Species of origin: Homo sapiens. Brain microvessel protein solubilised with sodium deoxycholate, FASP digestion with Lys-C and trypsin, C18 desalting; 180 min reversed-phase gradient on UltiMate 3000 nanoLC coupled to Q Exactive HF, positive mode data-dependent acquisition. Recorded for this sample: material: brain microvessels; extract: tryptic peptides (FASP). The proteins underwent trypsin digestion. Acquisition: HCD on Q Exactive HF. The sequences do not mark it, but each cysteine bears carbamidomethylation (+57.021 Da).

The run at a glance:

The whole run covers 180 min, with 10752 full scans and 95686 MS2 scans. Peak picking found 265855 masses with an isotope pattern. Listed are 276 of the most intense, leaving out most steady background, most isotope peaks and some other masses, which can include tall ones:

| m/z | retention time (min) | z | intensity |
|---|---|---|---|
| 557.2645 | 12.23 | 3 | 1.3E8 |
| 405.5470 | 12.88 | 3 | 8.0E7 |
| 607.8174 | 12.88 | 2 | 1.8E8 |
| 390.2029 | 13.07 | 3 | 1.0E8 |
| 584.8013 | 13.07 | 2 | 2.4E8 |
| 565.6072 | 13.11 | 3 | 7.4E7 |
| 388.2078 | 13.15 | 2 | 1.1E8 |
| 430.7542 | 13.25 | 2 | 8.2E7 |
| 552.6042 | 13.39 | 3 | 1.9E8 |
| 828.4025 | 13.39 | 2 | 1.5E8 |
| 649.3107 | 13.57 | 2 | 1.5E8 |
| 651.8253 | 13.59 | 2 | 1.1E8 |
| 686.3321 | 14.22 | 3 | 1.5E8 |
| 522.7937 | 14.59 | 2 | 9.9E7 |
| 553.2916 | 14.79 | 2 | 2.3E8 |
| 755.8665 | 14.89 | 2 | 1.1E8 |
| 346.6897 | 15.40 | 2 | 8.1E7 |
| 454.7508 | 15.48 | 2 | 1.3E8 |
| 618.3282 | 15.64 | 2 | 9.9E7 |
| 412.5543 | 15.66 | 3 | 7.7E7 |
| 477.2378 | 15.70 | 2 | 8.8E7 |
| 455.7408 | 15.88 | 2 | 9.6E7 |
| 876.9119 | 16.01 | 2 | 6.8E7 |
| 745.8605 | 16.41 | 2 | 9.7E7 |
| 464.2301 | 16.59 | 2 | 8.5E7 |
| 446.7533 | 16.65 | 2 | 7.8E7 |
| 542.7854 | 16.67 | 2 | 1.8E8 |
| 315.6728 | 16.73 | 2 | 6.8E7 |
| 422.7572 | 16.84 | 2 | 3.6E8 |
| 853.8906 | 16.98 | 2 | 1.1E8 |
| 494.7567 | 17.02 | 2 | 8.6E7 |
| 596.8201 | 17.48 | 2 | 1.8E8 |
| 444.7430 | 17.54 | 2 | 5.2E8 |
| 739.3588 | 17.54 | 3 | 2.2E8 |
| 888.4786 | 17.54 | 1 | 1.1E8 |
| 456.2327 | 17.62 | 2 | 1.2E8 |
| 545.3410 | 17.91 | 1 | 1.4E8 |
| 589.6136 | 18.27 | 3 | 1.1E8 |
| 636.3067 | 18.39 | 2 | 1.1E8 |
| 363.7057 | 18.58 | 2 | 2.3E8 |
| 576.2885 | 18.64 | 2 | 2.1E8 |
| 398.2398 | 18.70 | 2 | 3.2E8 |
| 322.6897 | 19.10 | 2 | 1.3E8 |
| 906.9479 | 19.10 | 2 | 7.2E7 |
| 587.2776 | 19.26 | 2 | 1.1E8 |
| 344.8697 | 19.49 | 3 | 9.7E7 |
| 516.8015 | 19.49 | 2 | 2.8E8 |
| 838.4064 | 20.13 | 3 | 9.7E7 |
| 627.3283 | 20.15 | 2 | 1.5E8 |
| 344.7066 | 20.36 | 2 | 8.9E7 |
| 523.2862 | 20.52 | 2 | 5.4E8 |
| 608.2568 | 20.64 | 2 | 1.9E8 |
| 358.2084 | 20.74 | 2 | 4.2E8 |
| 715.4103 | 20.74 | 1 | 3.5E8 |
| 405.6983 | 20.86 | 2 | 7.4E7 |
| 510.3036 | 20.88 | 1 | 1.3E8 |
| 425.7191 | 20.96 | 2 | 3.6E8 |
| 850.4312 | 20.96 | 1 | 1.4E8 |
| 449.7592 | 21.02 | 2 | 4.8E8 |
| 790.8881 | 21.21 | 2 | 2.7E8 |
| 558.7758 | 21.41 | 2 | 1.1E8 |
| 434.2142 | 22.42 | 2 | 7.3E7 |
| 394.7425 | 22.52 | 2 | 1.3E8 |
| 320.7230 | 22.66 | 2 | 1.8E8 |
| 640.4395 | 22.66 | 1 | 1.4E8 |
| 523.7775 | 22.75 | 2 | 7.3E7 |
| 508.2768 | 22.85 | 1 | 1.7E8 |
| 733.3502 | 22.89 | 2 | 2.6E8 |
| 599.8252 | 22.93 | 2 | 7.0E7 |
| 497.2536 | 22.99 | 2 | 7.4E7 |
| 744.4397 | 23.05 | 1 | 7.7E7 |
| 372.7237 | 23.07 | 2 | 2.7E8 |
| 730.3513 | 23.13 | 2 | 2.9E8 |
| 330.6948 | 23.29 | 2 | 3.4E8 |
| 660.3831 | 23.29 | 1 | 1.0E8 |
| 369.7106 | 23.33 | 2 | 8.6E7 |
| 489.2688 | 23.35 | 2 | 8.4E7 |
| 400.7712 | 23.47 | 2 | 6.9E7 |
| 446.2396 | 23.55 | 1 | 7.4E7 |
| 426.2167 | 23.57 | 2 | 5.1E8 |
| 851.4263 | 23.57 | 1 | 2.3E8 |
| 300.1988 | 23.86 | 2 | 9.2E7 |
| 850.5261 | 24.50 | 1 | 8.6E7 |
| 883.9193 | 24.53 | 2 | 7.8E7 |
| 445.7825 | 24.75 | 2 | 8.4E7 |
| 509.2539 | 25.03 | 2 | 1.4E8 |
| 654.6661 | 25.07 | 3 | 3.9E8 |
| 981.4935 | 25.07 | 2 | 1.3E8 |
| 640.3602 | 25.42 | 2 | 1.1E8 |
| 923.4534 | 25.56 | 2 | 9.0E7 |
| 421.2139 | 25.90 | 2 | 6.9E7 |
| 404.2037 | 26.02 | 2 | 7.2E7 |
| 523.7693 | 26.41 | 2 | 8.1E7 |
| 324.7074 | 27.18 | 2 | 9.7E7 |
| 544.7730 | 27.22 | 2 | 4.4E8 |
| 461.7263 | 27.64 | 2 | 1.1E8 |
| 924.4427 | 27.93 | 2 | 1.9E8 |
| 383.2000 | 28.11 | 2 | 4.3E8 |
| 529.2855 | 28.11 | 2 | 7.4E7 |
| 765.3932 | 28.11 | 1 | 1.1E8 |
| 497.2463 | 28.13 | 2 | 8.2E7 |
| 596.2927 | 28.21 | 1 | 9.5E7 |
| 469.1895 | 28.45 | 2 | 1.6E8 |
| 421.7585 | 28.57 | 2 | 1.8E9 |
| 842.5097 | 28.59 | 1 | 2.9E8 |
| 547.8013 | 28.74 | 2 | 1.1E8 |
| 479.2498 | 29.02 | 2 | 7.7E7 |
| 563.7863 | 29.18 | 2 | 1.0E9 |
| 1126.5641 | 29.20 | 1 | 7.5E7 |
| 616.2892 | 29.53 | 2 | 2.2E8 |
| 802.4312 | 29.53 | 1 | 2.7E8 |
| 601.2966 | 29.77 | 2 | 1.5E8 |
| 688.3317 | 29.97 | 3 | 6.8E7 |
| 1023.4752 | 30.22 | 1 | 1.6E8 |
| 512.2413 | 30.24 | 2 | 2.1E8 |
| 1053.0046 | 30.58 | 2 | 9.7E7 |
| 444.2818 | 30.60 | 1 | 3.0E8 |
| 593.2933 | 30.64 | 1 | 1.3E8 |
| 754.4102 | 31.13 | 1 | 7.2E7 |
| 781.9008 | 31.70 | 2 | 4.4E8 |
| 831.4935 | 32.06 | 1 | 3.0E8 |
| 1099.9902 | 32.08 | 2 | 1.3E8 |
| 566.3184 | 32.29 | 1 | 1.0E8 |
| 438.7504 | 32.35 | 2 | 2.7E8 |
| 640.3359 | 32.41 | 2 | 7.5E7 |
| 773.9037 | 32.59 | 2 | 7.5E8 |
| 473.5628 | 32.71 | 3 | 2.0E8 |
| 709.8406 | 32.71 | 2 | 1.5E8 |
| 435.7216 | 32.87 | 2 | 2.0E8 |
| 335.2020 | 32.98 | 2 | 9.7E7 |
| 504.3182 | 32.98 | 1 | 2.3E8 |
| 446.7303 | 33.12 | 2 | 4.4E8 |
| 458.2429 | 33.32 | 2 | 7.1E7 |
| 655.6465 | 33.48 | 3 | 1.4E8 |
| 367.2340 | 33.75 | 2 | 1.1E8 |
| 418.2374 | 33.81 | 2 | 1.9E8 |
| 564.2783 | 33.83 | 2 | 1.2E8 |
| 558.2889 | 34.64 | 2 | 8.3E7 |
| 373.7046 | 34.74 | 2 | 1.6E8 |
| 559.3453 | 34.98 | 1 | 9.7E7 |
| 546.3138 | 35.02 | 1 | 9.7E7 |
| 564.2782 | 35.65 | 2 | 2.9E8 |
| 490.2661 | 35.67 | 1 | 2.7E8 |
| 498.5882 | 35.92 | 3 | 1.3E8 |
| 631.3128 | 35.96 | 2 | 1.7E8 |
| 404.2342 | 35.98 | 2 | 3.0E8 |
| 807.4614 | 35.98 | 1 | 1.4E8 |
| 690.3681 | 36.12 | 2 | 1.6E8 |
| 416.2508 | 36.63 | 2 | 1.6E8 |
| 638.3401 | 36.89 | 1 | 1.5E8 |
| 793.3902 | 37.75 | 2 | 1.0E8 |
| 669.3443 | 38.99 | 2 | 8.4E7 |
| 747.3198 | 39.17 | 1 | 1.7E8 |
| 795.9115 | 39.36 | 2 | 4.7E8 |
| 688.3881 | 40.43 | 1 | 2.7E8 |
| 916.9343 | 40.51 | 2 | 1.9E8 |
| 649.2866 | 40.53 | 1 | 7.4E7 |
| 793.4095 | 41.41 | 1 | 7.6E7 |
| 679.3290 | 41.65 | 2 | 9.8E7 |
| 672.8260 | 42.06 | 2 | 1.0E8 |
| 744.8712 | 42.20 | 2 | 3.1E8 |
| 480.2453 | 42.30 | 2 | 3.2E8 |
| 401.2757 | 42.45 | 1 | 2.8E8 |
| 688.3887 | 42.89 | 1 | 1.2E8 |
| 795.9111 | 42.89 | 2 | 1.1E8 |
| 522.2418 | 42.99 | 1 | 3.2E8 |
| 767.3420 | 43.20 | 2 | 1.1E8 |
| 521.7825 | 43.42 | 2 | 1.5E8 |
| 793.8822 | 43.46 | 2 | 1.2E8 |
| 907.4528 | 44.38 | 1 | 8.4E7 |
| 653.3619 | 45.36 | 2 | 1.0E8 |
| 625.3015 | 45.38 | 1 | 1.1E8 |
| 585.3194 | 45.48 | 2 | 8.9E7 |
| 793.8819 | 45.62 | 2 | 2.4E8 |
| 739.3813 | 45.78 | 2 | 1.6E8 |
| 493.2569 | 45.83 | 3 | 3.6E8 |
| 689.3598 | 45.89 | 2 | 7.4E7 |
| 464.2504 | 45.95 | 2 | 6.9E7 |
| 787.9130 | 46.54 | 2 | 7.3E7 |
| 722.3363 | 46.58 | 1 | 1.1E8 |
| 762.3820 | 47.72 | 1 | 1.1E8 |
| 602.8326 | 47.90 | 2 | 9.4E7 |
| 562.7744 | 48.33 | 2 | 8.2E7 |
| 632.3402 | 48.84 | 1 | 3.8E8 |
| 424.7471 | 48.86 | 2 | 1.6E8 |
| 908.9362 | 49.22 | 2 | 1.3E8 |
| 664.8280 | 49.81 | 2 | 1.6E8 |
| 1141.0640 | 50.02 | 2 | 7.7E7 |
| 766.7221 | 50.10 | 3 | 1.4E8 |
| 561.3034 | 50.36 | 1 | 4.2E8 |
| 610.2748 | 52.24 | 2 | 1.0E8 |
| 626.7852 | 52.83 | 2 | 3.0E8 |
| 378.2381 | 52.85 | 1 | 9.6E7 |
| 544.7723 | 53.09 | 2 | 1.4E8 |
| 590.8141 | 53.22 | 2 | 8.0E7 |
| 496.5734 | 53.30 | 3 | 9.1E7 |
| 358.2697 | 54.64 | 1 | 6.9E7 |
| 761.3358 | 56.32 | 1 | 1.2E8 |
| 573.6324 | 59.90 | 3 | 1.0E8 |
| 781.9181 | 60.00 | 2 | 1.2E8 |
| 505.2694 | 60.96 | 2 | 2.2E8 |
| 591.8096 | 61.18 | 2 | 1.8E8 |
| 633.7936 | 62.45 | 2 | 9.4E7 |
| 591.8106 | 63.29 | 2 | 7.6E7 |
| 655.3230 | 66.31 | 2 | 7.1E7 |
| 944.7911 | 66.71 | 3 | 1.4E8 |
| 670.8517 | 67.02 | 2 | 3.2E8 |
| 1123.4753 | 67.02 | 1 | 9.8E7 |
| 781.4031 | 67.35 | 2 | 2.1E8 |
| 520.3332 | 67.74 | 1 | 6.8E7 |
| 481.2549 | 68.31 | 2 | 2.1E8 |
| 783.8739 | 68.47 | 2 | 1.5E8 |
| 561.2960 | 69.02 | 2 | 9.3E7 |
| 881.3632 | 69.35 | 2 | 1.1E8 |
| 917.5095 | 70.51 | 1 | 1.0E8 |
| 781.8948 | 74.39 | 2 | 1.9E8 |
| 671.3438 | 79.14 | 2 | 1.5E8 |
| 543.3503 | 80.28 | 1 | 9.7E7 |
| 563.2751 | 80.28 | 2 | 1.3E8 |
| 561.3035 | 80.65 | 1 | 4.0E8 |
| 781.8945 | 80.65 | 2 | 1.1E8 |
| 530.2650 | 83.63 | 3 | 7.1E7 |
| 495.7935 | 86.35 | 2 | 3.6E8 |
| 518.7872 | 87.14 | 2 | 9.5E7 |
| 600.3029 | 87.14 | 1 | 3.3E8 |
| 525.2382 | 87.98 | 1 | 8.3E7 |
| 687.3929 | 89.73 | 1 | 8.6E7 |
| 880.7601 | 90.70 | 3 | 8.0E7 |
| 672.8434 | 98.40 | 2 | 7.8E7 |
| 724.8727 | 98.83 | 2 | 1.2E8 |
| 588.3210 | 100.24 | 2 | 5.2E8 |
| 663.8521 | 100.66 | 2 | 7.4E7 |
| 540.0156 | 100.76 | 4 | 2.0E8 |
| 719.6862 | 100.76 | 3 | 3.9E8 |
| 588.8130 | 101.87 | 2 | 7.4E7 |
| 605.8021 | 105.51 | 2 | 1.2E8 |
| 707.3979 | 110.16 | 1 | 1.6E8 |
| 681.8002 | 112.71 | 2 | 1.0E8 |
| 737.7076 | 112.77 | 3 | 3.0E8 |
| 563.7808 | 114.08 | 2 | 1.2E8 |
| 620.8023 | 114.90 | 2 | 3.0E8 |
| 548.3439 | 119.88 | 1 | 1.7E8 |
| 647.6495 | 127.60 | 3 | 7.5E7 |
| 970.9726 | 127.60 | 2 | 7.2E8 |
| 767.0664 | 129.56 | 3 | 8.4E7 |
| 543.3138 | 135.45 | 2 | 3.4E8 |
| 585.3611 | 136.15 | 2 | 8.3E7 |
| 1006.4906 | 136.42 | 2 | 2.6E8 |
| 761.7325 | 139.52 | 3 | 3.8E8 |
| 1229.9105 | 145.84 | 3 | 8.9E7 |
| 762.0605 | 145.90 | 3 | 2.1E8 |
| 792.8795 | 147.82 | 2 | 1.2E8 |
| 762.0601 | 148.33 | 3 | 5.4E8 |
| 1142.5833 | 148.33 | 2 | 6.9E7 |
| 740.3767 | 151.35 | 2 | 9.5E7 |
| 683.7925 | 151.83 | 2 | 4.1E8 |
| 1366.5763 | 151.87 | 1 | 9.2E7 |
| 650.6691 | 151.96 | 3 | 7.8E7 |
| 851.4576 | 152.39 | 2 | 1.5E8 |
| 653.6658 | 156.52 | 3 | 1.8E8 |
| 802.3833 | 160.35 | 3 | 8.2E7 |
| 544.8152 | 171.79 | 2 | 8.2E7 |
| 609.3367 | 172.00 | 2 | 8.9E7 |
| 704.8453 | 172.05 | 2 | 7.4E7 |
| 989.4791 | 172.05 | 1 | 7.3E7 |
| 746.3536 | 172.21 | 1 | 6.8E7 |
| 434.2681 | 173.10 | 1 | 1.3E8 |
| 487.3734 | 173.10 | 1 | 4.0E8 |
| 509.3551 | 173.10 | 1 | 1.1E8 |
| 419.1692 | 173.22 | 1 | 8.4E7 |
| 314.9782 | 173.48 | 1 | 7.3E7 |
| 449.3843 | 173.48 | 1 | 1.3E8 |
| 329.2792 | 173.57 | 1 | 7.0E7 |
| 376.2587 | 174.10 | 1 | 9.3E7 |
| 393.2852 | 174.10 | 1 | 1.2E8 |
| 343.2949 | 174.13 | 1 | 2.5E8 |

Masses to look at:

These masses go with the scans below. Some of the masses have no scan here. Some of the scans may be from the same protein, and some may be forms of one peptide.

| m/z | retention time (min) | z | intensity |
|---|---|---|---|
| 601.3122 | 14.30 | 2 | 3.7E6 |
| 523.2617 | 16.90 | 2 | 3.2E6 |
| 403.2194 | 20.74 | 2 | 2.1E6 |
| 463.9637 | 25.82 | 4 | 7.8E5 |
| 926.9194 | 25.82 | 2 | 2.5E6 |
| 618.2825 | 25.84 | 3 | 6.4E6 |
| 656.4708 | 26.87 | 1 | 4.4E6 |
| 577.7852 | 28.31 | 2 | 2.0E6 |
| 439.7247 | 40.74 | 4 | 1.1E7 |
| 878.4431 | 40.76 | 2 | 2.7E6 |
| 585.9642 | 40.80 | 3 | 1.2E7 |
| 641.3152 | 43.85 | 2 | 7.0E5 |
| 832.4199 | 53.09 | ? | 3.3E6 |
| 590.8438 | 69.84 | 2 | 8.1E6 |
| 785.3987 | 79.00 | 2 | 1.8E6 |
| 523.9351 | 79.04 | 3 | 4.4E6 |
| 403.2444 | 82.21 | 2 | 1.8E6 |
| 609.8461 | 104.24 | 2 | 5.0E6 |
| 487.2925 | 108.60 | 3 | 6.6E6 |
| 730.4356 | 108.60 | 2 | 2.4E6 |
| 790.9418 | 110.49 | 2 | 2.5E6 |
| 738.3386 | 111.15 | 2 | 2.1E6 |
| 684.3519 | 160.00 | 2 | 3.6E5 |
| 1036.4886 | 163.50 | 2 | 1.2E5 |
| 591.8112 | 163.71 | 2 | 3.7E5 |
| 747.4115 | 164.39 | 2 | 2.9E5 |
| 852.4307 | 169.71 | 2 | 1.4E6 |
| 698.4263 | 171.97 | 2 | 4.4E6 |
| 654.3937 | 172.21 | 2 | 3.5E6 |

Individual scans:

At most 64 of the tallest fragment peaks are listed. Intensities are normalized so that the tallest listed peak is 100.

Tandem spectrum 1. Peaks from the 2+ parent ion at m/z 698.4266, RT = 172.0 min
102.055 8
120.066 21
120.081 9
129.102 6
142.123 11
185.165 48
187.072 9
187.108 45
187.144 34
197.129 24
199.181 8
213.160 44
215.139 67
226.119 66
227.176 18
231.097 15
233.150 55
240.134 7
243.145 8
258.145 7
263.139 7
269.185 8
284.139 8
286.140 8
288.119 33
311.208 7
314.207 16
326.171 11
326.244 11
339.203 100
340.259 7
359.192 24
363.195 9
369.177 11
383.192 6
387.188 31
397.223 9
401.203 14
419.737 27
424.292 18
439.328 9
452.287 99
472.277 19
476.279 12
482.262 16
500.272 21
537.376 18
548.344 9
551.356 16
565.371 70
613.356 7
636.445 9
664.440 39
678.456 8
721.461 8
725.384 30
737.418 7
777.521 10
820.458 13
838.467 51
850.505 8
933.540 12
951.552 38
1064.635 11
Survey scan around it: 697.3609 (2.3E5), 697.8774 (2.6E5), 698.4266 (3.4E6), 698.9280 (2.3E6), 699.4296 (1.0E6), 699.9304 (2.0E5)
Peptide: ITEGVPQLLIVLT
Confidence in the match: 0.99
Not ruled out: none
Source protein: Collagen alpha-3(VI) chain (COL6A3, P12111)
Annotation:
mz,ion
102.055,y1-H2O
120.066,y1
187.144,a2
197.129,b2-H2O
215.139,b2
233.150,y2
286.140,EGV internal
288.119,TEG internal
314.207,y3-H2O
326.171,b3-H2O
326.244,LIV internal
339.203,PQL internal
340.259,LLI internal
383.192,b4-H2O
387.188,TEGV internal
401.203,b4
439.328,LLIV internal
452.287,PQLL internal
472.277,a5
482.262,b5-H2O
500.272,b5
565.371,PQLLI internal
664.440,PQLLIV internal
725.384,b7
820.458,b8-H2O
838.467,b8
933.540,b9-H2O
951.552,b9
1064.635,b10

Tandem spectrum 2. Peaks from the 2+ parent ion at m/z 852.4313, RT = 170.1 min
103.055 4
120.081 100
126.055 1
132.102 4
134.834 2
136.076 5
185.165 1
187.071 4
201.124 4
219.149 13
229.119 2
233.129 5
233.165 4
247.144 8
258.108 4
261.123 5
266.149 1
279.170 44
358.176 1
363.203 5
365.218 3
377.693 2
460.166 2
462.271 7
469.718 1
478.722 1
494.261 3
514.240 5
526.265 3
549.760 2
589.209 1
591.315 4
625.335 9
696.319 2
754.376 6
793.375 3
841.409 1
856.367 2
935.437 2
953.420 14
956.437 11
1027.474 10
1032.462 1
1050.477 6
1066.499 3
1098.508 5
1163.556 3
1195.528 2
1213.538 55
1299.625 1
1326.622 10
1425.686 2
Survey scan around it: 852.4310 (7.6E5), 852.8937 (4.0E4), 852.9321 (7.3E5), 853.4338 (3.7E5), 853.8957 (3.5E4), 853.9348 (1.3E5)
Peptide: YPPPAVESDAADIVFL
Confidence in the match: 0.95
Not ruled out: none
Source protein: Collagen alpha-3(VI) chain (COL6A3, P12111)
Annotation:
mz,ion
120.081,immonium F
132.102,y1
136.076,immonium Y
187.071,DA internal
201.124,VE-CO internal
219.149,VF-CO internal
229.119,VE internal
233.129,a2
247.144,VF internal
258.108,DAA internal
261.123,b2
266.149,PPA internal
279.170,y2
358.176,b3
363.203,PPPA internal
365.218,PPAV internal
462.271,PPPAV internal
494.261,PPAVE internal
526.265,b5
591.315,PPPAVE internal
625.335,b6
754.376,b7
841.409,b8
956.437,b9
1027.474,b10
1098.508,b11
1195.528,b12-H2O
1213.538,b12
1326.622,b13
1425.686,b14

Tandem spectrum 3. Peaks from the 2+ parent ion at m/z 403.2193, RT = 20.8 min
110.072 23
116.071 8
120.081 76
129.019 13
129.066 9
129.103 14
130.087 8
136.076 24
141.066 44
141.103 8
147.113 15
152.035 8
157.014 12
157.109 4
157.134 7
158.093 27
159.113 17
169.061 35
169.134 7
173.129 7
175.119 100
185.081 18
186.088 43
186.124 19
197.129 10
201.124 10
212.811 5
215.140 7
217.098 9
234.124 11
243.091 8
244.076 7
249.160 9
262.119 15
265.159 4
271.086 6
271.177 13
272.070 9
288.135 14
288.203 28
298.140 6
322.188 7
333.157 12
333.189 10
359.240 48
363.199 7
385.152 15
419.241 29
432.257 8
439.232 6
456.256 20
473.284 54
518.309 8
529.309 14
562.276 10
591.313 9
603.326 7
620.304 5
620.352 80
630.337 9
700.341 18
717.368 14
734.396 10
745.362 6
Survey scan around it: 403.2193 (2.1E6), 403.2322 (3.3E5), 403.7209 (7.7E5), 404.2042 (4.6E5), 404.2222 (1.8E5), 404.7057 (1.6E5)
Peptide: ANFNAIR
Confidence in the match: 0.99
Not ruled out: none
Source protein: Collagen alpha-3(VI) chain (COL6A3, P12111)
Annotation:
mz,ion
120.081,immonium F
157.109,y1-H2O
158.093,a2
169.061,b2-NH3
175.119,y1
186.088,b2
234.124,NF-CO internal
262.119,NF internal
271.177,y2-NH3
288.203,y2
333.157,b3
359.240,y3
456.256,y4-NH3
473.284,y4
603.326,y5-NH3
620.352,y5
717.368,y6-NH3
734.396,y6

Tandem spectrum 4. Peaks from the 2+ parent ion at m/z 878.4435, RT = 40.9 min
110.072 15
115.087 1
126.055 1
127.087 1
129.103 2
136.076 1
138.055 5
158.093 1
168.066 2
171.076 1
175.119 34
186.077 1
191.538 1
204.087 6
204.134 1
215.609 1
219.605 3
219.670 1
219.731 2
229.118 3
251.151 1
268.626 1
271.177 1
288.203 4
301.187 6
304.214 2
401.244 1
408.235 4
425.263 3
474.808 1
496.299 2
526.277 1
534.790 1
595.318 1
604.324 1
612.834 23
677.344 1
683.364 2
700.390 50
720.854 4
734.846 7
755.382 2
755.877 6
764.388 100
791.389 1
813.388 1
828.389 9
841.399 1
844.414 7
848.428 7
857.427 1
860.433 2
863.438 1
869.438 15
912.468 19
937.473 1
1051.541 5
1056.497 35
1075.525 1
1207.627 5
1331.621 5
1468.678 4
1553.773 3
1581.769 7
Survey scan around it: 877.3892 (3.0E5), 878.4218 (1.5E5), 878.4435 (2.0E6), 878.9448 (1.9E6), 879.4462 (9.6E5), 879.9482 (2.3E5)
Peptide: IDSSEGVRPDGFAHIR
Confidence in the match: 0.99
Not ruled out: none
Source protein: Collagen alpha-3(VI) chain (COL6A3, P12111)
Annotation:
mz,ion
110.072,immonium H
158.093,y1-NH3
175.119,y1
229.118,b2
251.151,HI internal
271.177,y2-NH3
288.203,y2
408.235,y3-NH3
425.263,y3
496.299,y4
526.277,y9-NH3++
534.790,y9++
604.324,y11-NH3++
612.834,y11++
683.364,y6-NH3
700.390,y6
734.846,b14++
755.382,y14-H2O++
755.877,y14-NH3++
764.388,y14++
791.389,b15++
813.388,y15-NH3++
844.414,b8
869.438,precursor-H2O++
912.468,y8
1051.541,y9-NH3
1056.497,b10
1207.627,y11-NH3
1331.621,b13
1468.678,b14
1553.773,a15
1581.769,b15

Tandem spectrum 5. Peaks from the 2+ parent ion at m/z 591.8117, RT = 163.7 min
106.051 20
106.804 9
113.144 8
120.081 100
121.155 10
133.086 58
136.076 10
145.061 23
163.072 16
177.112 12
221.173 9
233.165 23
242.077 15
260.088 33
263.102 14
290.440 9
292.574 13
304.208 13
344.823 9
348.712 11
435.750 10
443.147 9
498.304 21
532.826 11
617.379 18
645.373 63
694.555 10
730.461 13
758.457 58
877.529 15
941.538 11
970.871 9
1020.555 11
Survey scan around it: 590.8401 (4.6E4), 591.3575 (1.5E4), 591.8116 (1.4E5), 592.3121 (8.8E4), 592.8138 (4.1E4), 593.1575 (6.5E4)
Peptide: RDILFLFDGS
Confidence in the match: 0.99
Not ruled out: none
Source protein: Collagen alpha-3(VI) chain (COL6A3, P12111)
Annotation:
mz,ion
106.051,y1
120.081,immonium F
145.061,y2-H2O
163.072,y2
260.088,y3-H2O
263.102,FD internal
498.304,b4
617.379,a5
645.373,b5
730.461,a6
758.457,b6
1020.555,b8

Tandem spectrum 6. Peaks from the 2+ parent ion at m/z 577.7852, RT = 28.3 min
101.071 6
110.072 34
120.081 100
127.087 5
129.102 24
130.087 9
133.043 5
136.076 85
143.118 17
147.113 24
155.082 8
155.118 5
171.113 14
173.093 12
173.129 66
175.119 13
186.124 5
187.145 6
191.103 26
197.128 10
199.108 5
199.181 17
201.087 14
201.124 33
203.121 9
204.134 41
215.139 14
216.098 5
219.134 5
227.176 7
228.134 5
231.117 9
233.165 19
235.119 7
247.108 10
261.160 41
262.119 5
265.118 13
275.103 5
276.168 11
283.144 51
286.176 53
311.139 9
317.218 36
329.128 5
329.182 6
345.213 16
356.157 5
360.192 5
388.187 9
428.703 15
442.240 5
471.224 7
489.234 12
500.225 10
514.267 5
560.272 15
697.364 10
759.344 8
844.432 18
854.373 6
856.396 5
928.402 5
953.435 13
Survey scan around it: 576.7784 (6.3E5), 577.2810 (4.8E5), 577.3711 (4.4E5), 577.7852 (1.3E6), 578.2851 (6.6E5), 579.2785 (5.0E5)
Peptide: FYFNTHPTK
Confidence in the match: 0.50
Not ruled out: none
Source protein: Collagen alpha-3(VI) chain (COL6A3, P12111), if the peptide is right
Annotation:
mz,ion
110.072,immonium H
120.081,immonium F
129.102,y1-H2O
130.087,y1-NH3
136.076,immonium Y
147.113,y1
283.144,a2
311.139,b2
345.213,y3
500.225,FNTH internal
697.364,y6
844.432,y7

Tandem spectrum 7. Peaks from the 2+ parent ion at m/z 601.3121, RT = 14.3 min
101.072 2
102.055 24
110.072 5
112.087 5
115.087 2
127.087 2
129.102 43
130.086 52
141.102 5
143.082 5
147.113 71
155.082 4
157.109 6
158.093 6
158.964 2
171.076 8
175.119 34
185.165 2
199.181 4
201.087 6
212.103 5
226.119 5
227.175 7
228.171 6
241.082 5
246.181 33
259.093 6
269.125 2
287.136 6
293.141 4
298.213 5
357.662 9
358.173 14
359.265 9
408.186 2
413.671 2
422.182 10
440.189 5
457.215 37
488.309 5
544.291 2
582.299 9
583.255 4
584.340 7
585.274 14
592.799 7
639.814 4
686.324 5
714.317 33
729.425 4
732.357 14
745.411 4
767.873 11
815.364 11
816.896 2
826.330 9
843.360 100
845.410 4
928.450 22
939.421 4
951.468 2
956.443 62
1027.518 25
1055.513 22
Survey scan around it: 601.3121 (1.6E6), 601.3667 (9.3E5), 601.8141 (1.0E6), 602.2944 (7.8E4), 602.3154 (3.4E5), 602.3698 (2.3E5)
Peptide: RNADQEELVK
Confidence in the match: 0.99
Not ruled out: none
Source protein: Collagen alpha-3(VI) chain (COL6A3, P12111)
Annotation:
mz,ion
101.072,immonium Q
102.055,immonium E
112.087,immonium R-NH3
129.102,y1-H2O
130.086,y1-NH3
147.113,y1
228.171,y2-H2O
241.082,EE-H2O internal
246.181,y2
259.093,EE internal
293.141,b5++
357.662,b6++
359.265,y3
413.671,b7-NH3++
422.182,b7++
440.189,b4-NH3
457.215,b4
488.309,y4
585.274,b5
592.799,precursor-NH3++
686.324,a6
714.317,b6
745.411,y6
815.364,a7
826.330,b7-NH3
843.360,b7
928.450,a8
939.421,b8-NH3
956.443,b8
1027.518,a9
1055.513,b9

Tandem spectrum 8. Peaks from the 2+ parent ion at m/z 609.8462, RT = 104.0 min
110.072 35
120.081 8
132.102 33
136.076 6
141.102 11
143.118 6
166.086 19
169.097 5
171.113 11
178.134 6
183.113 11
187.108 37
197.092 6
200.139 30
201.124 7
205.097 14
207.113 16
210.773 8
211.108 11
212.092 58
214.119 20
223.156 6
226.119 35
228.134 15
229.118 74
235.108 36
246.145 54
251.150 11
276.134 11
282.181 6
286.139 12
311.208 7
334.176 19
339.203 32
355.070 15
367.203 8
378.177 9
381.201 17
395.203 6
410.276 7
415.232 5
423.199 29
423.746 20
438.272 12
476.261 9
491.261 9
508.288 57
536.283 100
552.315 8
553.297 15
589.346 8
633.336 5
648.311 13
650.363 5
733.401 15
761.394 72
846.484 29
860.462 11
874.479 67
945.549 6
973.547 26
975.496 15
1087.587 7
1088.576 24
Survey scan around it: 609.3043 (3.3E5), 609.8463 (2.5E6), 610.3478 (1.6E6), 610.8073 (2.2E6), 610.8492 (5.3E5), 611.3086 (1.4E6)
Peptide: IGDLHPQIVNL
Confidence in the match: 0.98
Not ruled out: none
Source protein: Collagen alpha-3(VI) chain (COL6A3, P12111)
Annotation:
mz,ion
110.072,immonium H
132.102,y1
143.118,a2
171.113,b2
214.119,VN internal
223.156,LH-CO internal
226.119,PQ internal
228.134,y2-H2O
229.118,y2-NH3
246.145,y2
251.150,LH internal
286.139,b3
339.203,PQI internal
381.201,b7++
423.199,GDLH internal
438.272,PQIV internal
476.261,LHPQ internal
508.288,a5
536.283,b5
552.315,PQIVN internal
633.336,b6
733.401,a7
761.394,b7
846.484,a8
874.479,b8
945.549,a9
973.547,b9
1087.587,b10
1088.576,y10-NH3

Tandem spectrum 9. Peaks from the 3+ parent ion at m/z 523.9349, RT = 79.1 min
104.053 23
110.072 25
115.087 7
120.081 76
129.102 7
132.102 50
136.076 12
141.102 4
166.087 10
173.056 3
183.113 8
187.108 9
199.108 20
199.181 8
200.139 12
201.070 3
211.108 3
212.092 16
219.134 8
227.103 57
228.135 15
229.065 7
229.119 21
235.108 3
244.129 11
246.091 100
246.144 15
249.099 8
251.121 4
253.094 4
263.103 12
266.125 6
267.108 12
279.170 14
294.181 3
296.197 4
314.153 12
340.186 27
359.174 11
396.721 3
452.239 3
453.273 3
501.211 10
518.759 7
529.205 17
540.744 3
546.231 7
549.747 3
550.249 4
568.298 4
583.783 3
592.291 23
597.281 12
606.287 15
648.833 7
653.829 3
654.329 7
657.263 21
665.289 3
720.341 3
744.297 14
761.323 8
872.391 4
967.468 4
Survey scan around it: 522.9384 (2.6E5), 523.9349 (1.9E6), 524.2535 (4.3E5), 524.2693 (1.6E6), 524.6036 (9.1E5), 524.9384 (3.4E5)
Peptide: FDEHQSKPEILNL
Confidence in the match: 0.99
Not ruled out: none
Source protein: Collagen alpha-3(VI) chain (COL6A3, P12111)
Annotation:
mz,ion
110.072,immonium H
120.081,immonium F
132.102,y1
228.135,y2-H2O
229.119,y2-NH3
235.108,a2
246.144,y2
263.103,b2
340.186,PEI internal
453.273,PEIL internal
501.211,a4
529.205,b4
540.744,b9-H2O++
549.747,b9++
597.281,b10-H2O++
606.287,b10++
653.829,b11-H2O++
657.263,b5
744.297,b6
872.391,b7

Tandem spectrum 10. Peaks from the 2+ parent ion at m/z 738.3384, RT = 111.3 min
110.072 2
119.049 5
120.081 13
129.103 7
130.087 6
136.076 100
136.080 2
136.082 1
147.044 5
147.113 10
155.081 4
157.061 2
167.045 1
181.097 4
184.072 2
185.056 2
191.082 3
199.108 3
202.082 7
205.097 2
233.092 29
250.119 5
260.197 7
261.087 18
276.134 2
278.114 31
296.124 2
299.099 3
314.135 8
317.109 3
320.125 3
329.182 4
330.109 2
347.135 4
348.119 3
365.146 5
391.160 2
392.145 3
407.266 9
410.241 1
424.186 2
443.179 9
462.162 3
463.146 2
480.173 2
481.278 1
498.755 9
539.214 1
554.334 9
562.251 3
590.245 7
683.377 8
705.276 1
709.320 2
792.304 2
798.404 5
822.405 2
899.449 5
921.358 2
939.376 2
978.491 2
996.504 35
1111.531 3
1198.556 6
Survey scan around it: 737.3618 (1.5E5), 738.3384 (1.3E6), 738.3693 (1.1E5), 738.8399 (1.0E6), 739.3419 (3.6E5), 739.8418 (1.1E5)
Peptide: YNSDPTDEFFLK
Confidence in the match: 0.99
Not ruled out: none
Source protein: Collagen alpha-3(VI) chain (COL6A3, P12111)
Annotation:
mz,ion
120.081,immonium F
129.103,y1-H2O
130.087,y1-NH3
136.076,immonium Y
147.113,y1
181.097,PT-H2O internal
184.072,NS-H2O internal
199.108,PT internal
202.082,NS internal
250.119,a2
260.197,y2
261.087,b2-NH3
278.114,b2
296.124,DPT-H2O internal
299.099,NSD-H2O internal
314.135,DPT internal
317.109,NSD internal
347.135,b3-H2O
348.119,b3-NH3
365.146,b3
392.145,DEF internal
407.266,y3
424.186,EFF internal
443.179,PTDE internal
462.162,b4-H2O
463.146,b4-NH3
480.173,b4
498.755,y8++
539.214,DEFF internal
554.334,y4
590.245,PTDEF internal
683.377,y5
798.404,y6
899.449,y7
978.491,y8-H2O
996.504,y8
1111.531,y9
1198.556,y10

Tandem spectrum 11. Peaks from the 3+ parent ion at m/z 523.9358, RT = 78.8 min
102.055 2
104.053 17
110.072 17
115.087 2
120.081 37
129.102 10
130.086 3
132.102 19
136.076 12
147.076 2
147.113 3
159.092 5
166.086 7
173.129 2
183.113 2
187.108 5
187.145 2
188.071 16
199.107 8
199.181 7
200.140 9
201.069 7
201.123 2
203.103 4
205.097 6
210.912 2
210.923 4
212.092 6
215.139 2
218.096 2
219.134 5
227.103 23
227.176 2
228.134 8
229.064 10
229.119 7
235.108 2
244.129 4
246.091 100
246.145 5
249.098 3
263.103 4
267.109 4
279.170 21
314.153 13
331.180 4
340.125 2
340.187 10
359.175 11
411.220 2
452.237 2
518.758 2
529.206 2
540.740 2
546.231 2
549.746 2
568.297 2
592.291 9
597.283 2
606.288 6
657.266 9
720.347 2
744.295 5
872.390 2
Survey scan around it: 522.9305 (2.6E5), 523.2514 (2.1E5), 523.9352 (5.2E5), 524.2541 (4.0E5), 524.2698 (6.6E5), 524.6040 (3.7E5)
The same precursor as scan 9 and at about the same time. Shared peaks include scan 9's b4, b5, b6, b7, b9++, b10++, y1 and y2.
Peptide: FDEHQSKPEILNL
Confidence in the match: 0.99
Not ruled out: none
Source protein: Collagen alpha-3(VI) chain (COL6A3, P12111)
Annotation:
mz,ion
102.055,immonium E
110.072,immonium H
120.081,immonium F
132.102,y1
228.134,y2-H2O
229.119,y2-NH3
235.108,a2
246.145,y2
263.103,b2
340.187,PEI internal
529.206,b4
540.740,b9-H2O++
549.746,b9++
597.283,b10-H2O++
606.288,b10++
657.266,b5
744.295,b6
872.390,b7

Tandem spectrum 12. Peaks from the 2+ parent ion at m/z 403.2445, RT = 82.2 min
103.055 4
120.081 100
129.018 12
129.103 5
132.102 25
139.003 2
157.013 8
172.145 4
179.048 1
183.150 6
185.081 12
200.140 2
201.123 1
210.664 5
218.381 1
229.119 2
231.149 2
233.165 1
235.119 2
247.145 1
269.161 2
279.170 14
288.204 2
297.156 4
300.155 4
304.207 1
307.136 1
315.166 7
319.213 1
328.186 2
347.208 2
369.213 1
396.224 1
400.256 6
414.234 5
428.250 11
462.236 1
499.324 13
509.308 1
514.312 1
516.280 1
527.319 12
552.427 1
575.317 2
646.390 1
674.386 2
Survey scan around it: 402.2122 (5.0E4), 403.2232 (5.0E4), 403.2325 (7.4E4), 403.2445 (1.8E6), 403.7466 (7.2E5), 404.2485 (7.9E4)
Peptide: KADIVFL
Confidence in the match: 0.95
Not ruled out: none
Source protein: Collagen alpha-3(VI) chain (COL6A3, P12111) (or a close relative)
Annotation:
mz,ion
120.081,immonium F
132.102,y1
172.145,a2
200.140,b2
201.123,DI-CO internal
229.119,DI internal
247.145,VF internal
279.170,y2
297.156,b3-H2O
300.155,ADI internal
315.166,b3
328.186,DIV internal
400.256,a4
428.250,b4
499.324,a5
509.308,b5-H2O
527.319,b5
646.390,a6
674.386,b6

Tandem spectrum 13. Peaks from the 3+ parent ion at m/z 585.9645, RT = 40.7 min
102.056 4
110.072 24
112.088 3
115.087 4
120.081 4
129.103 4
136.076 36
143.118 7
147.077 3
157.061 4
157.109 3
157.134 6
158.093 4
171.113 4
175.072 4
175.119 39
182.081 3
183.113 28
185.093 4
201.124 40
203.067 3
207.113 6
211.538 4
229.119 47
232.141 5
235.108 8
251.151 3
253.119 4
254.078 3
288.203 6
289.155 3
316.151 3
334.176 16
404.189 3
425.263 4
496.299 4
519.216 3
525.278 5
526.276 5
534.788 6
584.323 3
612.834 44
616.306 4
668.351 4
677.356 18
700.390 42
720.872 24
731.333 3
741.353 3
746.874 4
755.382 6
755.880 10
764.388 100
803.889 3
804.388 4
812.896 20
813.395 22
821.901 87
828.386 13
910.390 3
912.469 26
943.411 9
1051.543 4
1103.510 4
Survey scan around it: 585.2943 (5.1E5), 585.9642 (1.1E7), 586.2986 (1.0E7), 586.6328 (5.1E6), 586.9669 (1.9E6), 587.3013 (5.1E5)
Same neutral mass as scan 4, at another charge and at about the same time. Shared peaks include scan 4's y2, y3, y4, y6, y8, y9++, y11++ and y14++.
Peptide: IDSSEGVRPDGFAHIR
Confidence in the match: 0.99
Not ruled out: none
Source protein: Collagen alpha-3(VI) chain (COL6A3, P12111)
Annotation:
mz,ion
102.056,immonium E
110.072,immonium H
112.088,immonium R-NH3
120.081,immonium F
147.077,SS-CO internal
157.061,SS-H2O internal
157.109,y1-H2O
158.093,y1-NH3
175.072,SS internal
175.119,y1
201.124,a2
203.067,DS internal
229.119,b2
251.151,HI internal
288.203,y2
316.151,b3
425.263,y3
496.299,y4
526.276,y9-NH3++
534.788,y9++
584.323,y10++
612.834,y11++
668.351,y12-H2O++
677.356,y12++
700.390,y6
720.872,y13++
755.382,y14-H2O++
755.880,y14-NH3++
764.388,y14++
812.896,y15-H2O++
813.395,y15-NH3++
821.901,y15++
912.469,y8
1051.543,y9-NH3

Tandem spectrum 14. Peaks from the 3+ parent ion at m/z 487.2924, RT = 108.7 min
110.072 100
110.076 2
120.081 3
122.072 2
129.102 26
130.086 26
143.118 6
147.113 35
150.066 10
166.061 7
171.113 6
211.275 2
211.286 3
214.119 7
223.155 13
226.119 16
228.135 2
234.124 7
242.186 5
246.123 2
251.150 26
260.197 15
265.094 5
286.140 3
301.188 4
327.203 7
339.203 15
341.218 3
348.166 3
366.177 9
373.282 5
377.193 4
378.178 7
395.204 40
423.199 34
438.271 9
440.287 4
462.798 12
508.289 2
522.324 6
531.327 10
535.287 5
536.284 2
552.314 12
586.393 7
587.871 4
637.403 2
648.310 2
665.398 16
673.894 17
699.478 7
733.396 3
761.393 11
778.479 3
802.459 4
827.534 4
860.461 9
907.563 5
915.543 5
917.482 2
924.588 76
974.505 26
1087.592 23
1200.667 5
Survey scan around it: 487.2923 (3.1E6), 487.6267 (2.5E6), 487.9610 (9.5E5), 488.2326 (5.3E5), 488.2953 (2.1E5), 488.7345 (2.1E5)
Compared with scan 8, this peptide measures about 241.18 Da heavier. Recurring here: that scan's b2, b3, b5, b7 and b10. Moved by the same mass: scan 8's y1 to 373.282 (y3 here).
Peptide: IGDLHPQIVNLLK
Confidence in the match: 0.99
Not ruled out: none
Source protein: Collagen alpha-3(VI) chain (COL6A3, P12111)
Annotation:
mz,ion
110.072,immonium H
129.102,y1-H2O
130.086,y1-NH3
143.118,a2
147.113,y1
171.113,b2
214.119,VN internal
223.155,LH-CO internal
226.119,PQ internal
228.135,NL internal
242.186,y2-H2O
251.150,LH internal
260.197,y2
286.140,b3
327.203,IVN internal
339.203,PQI internal
341.218,QIV internal
366.177,DLH internal
373.282,y3
423.199,GDLH internal
438.271,PQIV internal
440.287,IVNL internal
462.798,y8++
508.289,a5
531.327,y9++
536.284,b5
552.314,PQIVN internal
586.393,y5
587.871,y10++
665.398,PQIVNL internal
673.894,y12++
699.478,y6
733.396,a7
761.393,b7
827.534,y7
907.563,y8-NH3
924.588,y8
1087.592,b10
1200.667,b11

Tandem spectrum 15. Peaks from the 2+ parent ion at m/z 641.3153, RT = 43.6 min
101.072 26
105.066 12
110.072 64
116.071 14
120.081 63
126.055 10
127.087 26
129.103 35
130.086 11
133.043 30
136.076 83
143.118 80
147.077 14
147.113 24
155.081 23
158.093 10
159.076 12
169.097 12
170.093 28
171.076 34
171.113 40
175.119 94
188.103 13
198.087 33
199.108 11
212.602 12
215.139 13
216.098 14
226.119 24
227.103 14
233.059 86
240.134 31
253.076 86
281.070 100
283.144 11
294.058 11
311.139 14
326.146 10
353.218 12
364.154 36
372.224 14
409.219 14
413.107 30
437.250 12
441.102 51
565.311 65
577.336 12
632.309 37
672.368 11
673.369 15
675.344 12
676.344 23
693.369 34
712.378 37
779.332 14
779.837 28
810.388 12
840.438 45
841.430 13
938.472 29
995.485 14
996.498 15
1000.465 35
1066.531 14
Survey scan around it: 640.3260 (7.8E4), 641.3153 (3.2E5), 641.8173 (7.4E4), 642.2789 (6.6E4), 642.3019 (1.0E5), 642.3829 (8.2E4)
Peptide: QSAGPEFQYVR
Confidence in the match: 0.99
Not ruled out: none
Source protein: Collagen alpha-3(VI) chain (COL6A3, P12111)
Annotation:
mz,ion
101.072,a1
120.081,immonium F
136.076,immonium Y
158.093,y1-NH3
175.119,y1
188.103,a2
198.087,b2-H2O
216.098,b2
226.119,AGP internal
326.146,b4-H2O
437.250,y3
565.311,y4
632.309,precursor-H2O++
712.378,y5
841.430,y6
938.472,y7
995.485,y8
1066.531,y9

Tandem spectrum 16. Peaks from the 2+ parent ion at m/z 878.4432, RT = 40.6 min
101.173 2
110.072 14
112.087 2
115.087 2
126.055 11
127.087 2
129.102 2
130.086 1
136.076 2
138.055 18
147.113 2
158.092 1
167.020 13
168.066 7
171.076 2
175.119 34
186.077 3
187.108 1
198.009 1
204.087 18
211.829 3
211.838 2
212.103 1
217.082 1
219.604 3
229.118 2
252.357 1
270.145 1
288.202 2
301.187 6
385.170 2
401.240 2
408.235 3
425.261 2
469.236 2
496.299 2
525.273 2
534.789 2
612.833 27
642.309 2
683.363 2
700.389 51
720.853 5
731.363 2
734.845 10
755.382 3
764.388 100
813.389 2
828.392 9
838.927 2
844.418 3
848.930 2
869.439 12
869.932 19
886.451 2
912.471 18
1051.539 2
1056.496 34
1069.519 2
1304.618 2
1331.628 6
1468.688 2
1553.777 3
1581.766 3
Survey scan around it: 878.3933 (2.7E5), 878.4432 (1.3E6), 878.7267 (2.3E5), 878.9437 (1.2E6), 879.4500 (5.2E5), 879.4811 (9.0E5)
Same neutral mass as scan 13, at another charge and at about the same time. Recurring here: scan 13's y2, y3, y4, y6, y8, y9++, y11++ and y14++.
Peptide: IDSSEGVRPDGFAHIR
Confidence in the match: 0.99
Not ruled out: none
Source protein: Collagen alpha-3(VI) chain (COL6A3, P12111)
Annotation:
mz,ion
110.072,immonium H
112.087,immonium R-NH3
158.092,y1-NH3
175.119,y1
217.082,SE internal
229.118,b2
288.202,y2
385.170,b4-H2O
408.235,y3-NH3
425.261,y3
496.299,y4
534.789,y9++
612.833,y11++
683.363,y6-NH3
700.389,y6
734.845,b14++
755.382,y14-H2O++
764.388,y14++
813.389,y15-NH3++
844.418,b8
869.439,precursor-H2O++
869.932,precursor-NH3++
912.471,y8
1051.539,y9-NH3
1056.496,b10
1331.628,b13
1468.688,b14
1553.777,a15
1581.766,b15

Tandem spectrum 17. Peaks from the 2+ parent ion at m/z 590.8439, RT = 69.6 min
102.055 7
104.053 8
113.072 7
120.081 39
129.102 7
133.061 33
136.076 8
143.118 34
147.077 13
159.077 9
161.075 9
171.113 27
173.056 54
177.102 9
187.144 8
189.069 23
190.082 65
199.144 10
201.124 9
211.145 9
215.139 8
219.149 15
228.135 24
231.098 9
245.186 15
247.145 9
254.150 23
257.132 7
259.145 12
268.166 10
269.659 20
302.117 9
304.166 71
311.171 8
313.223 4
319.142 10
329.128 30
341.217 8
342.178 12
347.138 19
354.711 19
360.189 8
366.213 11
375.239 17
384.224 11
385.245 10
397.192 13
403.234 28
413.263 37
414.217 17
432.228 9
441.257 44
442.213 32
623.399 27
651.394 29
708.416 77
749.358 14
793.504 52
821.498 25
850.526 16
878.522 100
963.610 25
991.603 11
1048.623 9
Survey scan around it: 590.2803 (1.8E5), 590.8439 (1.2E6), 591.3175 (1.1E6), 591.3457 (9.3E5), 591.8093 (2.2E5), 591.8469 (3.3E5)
Peptide: RGGAVPIGIGIGN
Confidence in the match: 0.99
Not ruled out: none
Source protein: Collagen alpha-3(VI) chain (COL6A3, P12111)
Annotation:
mz,ion
133.061,y1
173.056,y2-NH3
190.082,y2
228.135,GAV internal
268.166,AVP internal
269.659,b6++
341.217,IGIG internal
342.178,y4-H2O
354.711,b8++
360.189,y4
413.263,a5
441.257,b5
623.399,a7
651.394,b7
708.416,b8
793.504,a9
821.498,b9
850.526,a10
878.522,b10
963.610,a11
991.603,b11
1048.623,b12

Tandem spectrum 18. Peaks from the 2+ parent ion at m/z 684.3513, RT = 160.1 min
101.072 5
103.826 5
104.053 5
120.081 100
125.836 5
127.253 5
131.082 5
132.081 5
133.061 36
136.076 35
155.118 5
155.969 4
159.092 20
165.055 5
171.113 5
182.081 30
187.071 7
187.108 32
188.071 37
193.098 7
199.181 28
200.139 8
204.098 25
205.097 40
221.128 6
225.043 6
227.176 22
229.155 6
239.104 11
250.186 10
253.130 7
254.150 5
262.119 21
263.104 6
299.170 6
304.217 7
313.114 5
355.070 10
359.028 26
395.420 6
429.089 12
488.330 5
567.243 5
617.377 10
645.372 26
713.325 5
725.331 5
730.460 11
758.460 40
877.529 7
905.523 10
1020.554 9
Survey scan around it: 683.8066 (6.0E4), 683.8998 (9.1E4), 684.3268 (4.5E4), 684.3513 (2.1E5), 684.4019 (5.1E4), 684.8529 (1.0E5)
Relative to scan 5, the neutral mass is about 185.08 Da heavier. Recurring here: scan 5's b5, b6 and b8.
Peptide: RDILFLFDGSAN
Confidence in the match: 0.99
Not ruled out: none
Source protein: Collagen alpha-3(VI) chain (COL6A3, P12111)
Annotation:
mz,ion
120.081,immonium F
133.061,y1
187.071,y2-NH3
204.098,y2
617.377,a5
645.372,b5
730.460,a6
758.460,b6
877.529,a7
905.523,b7
1020.554,b8

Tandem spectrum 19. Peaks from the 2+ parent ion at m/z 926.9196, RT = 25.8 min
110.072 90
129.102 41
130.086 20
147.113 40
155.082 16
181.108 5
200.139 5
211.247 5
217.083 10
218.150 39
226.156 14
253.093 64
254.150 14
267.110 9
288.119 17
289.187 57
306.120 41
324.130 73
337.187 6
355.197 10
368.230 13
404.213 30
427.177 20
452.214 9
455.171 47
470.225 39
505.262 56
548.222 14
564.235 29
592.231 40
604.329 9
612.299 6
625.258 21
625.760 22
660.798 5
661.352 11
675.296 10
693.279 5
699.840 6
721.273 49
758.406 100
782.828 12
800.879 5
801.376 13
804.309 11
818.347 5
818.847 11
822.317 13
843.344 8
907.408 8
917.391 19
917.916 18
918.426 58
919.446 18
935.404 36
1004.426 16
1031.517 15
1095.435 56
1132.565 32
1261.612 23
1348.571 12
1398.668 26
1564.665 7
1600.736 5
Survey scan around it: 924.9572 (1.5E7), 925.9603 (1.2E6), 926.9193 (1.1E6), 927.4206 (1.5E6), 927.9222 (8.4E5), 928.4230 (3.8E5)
Peptide: HDAMHETLCPGVTDAAK
Confidence in the match: 0.99
Not ruled out: none
Source protein: Collagen alpha-3(VI) chain (COL6A3, P12111)
Annotation:
mz,ion
110.072,immonium H
129.102,y1-H2O
130.086,y1-NH3
147.113,y1
155.082,PG internal
200.139,y2-H2O
217.083,TD internal
218.150,y2
253.093,b2
254.150,PGV internal
267.110,HE internal
288.119,TDA internal
289.187,y3
306.120,b3-H2O
324.130,b3
355.197,PGVT internal
404.213,y4
427.177,a4
455.171,b4
470.225,PGVTD internal
505.262,y5
548.222,b9++
564.235,a5
592.231,b5
604.329,y6
625.258,b11++
625.760,b11++ 13C
661.352,y7
693.279,a6
699.840,y13++
721.273,b6
758.406,y8
782.828,b14++
800.879,y15++
804.309,b7-H2O
818.347,b15++
822.317,b7
907.408,a8
917.391,b8-H2O
917.916,precursor-H2O++
918.426,y9
935.404,b8
1031.517,y10
1095.435,b9
1132.565,y11
1261.612,y12
1348.571,b12
1398.668,y13
1564.665,b14
1600.736,y15

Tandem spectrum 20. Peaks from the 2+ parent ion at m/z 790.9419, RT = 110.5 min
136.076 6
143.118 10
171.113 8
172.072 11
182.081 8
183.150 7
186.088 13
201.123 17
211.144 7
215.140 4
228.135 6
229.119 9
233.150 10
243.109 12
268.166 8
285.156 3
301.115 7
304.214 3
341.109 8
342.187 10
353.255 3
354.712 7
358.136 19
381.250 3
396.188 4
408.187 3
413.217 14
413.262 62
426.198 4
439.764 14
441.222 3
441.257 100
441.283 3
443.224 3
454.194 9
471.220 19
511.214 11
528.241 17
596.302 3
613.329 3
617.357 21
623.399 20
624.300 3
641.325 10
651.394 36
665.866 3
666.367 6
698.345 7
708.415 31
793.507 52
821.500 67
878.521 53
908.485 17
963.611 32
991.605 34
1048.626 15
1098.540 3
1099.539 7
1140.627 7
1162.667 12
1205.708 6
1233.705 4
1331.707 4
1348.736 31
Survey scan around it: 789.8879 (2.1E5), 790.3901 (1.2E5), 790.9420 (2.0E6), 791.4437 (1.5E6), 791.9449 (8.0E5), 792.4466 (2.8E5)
Against scan 17, the neutral mass is about 400.20 Da heavier. Recurring here: scan 17's b5, b7, b8, b8++, b9, b10, b11 and b12.
Peptide: RGGAVPIGIGIGNADIT
Confidence in the match: 0.99
Not ruled out: none
Source protein: Collagen alpha-3(VI) chain (COL6A3, P12111)
Annotation:
mz,ion
143.118,AV-CO internal
171.113,AV internal
172.072,GN internal
183.150,PI-CO internal
186.088,NA internal
201.123,DI-CO internal
211.144,PI internal
215.140,y2-H2O
228.135,GAV internal
229.119,DI internal
233.150,y2
243.109,GNA internal
268.166,AVP internal
285.156,IGN internal
301.115,NAD internal
342.187,b4
354.712,b8++
358.136,GNAD internal
381.250,AVPI internal
413.262,a5
439.764,b10++
441.257,b5
617.357,b14++
623.399,a7
651.394,b7
665.866,b15-H2O++
708.415,b8
793.507,a9
821.500,b9
878.521,b10
963.611,a11
991.605,b11
1048.626,b12
1140.627,y12
1162.667,b13
1205.708,a14
1233.705,b14
1331.707,b15-NH3
1348.736,b15

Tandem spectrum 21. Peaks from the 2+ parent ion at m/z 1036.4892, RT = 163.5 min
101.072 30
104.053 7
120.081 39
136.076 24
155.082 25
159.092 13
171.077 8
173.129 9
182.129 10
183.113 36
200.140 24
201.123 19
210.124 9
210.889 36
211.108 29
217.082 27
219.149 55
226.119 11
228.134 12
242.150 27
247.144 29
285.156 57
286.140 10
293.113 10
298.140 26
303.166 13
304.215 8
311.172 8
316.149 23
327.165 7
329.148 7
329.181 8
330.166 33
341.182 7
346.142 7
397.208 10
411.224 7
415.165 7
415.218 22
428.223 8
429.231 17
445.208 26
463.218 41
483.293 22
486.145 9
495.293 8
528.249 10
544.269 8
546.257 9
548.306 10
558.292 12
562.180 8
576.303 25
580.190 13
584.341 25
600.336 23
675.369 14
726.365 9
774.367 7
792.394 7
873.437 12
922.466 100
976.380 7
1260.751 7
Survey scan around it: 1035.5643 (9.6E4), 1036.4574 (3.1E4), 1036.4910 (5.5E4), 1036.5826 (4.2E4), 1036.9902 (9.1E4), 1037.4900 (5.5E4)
Peptide: FVSEIVDTVYEDGDSIQVG
Confidence in the match: 0.90
Not ruled out: none
Source protein: Collagen alpha-3(VI) chain (COL6A3, P12111)
Annotation:
mz,ion
101.072,immonium Q
120.081,immonium F
136.076,immonium Y
219.149,a2
247.144,b2
285.156,y3-H2O
286.140,y3-NH3
298.140,VSE-H2O internal
303.166,y3
311.172,SIQ-H2O internal
316.149,VSE internal
329.181,SIQ internal
330.166,SEI internal
415.218,VDTV internal
429.231,VSEI internal
445.208,b4-H2O
463.218,b4
548.306,a5
558.292,b5-H2O
576.303,b5
675.369,b6
873.437,b8-H2O

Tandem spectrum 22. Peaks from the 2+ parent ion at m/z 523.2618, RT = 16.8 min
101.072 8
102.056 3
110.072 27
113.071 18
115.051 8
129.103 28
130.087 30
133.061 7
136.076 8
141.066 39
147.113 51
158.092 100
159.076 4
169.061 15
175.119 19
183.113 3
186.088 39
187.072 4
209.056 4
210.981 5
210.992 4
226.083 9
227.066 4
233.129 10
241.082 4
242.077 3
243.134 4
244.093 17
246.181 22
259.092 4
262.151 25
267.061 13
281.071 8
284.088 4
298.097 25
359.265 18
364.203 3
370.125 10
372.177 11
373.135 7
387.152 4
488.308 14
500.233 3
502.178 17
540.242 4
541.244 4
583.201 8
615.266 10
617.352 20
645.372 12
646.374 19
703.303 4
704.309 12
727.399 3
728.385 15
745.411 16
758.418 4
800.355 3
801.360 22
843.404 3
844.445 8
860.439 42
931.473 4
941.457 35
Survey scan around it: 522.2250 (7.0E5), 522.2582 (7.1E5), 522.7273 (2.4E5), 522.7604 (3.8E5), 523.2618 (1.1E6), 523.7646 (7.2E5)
Against scan 7, this peptide measures about 156.10 Da lighter. Shared peaks include that scan's y1, y2, y3, y4 and y6.
Peptide: NADQEELVK
Confidence in the match: 0.99
Not ruled out: none
Source protein: Collagen alpha-3(VI) chain (COL6A3, P12111)
Annotation:
mz,ion
101.072,immonium Q
102.056,immonium E
129.103,y1-H2O
130.087,y1-NH3
147.113,y1
158.092,a2
159.076,AD-CO internal
169.061,b2-NH3
186.088,b2
187.072,AD internal
241.082,EE-H2O internal
243.134,EL internal
244.093,DQ internal
246.181,y2
259.092,EE internal
284.088,b3-NH3
359.265,y3
364.203,y6-H2O++
372.177,EEL internal
373.135,DQE internal
387.152,QEE internal
488.308,y4
500.233,QEEL internal
502.178,DQEE internal
617.352,y5
727.399,y6-H2O
728.385,y6-NH3
745.411,y6
843.404,y7-NH3
860.439,y7
931.473,y8

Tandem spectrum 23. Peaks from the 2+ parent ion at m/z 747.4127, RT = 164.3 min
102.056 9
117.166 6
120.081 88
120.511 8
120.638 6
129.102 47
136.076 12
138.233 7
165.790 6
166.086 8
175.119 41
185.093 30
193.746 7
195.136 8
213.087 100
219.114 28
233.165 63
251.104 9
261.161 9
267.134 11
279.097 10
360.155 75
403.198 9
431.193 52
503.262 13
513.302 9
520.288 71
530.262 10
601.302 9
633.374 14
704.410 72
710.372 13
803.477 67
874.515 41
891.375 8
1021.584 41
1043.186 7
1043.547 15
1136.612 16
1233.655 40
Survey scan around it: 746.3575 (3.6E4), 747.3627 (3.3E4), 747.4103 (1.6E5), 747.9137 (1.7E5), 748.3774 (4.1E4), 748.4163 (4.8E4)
Peptide: FIPDFAVAIPTFR
Confidence in the match: 0.99
Not ruled out: none
Source protein: Collagen alpha-3(VI) chain (COL6A3, P12111)
Annotation:
mz,ion
120.081,immonium F
175.119,y1
185.093,PD-CO internal
213.087,PD internal
219.114,FA internal
233.165,a2
261.161,b2
360.155,PDF internal
431.193,PDFA internal
503.262,y4-NH3
520.288,y4
530.262,PDFAV internal
601.302,PDFAVA internal
633.374,y5
704.410,y6
803.477,y7
874.515,y8
1021.584,y9
1136.612,y10
1233.655,y11

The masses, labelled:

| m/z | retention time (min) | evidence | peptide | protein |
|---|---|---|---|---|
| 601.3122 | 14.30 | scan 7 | RNADQEELVK | COL6A3 |
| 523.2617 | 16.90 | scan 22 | NADQEELVK | COL6A3 |
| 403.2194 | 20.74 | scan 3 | ANFNAIR | COL6A3 |
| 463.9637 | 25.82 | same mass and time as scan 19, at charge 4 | HDAMHETLCPGVTDAAK | COL6A3 |
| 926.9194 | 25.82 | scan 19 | HDAMHETLCPGVTDAAK | COL6A3 |
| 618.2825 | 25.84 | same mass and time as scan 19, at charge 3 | HDAMHETLCPGVTDAAK | COL6A3 |
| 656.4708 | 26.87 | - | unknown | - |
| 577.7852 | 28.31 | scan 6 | FYFNTHPTK (only a guess) | COL6A3, if the peptide is right |
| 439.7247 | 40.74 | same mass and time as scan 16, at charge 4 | IDSSEGVRPDGFAHIR | COL6A3 |
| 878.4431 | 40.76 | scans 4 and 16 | IDSSEGVRPDGFAHIR | COL6A3 |
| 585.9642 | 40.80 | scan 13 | IDSSEGVRPDGFAHIR | COL6A3 |
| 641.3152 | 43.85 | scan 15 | QSAGPEFQYVR | COL6A3 |
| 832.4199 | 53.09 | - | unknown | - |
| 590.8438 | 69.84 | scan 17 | RGGAVPIGIGIGN | COL6A3 |
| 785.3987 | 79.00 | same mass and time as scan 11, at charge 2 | FDEHQSKPEILNL | COL6A3 |
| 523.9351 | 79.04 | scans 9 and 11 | FDEHQSKPEILNL | COL6A3 |
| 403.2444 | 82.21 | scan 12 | KADIVFL | COL6A3 (or a close relative) |
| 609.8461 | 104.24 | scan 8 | IGDLHPQIVNL | COL6A3 |
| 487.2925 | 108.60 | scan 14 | IGDLHPQIVNLLK | COL6A3 |
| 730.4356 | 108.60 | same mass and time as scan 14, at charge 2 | IGDLHPQIVNLLK | COL6A3 |
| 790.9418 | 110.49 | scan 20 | RGGAVPIGIGIGNADIT | COL6A3 |
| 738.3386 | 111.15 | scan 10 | YNSDPTDEFFLK | COL6A3 |
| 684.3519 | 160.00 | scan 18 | RDILFLFDGSAN | COL6A3 |
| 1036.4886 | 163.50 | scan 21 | FVSEIVDTVYEDGDSIQVG | COL6A3 |
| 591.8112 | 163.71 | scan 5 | RDILFLFDGS | COL6A3 |
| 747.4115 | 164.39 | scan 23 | FIPDFAVAIPTFR | COL6A3 |
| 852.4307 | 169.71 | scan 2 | YPPPAVESDAADIVFL | COL6A3 |
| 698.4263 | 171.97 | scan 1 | ITEGVPQLLIVLT | COL6A3 |
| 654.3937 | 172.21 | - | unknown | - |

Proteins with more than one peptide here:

- Scans 1, 2, 3, 4, 5, 7, 8, 9, 10, 11, 12, 13, 14, 15, 16, 17, 18, 19, 20, 21, 22 and 23: 19 peptides of Collagen alpha-3(VI) chain (COL6A3, P12111). These scans cover residues 459-465, 836-847, 890-902, 1002-1014, 1128-1140, 1157-1173, 1180-1192, 1242-1252, 1371-1380, 1425-1456, 1637-1643, 1661-1679, 1683-1694 and 1817-1833 of its 3177 residues. 1 of the peptides could also come from a close relative. Scan 6 may belong here too.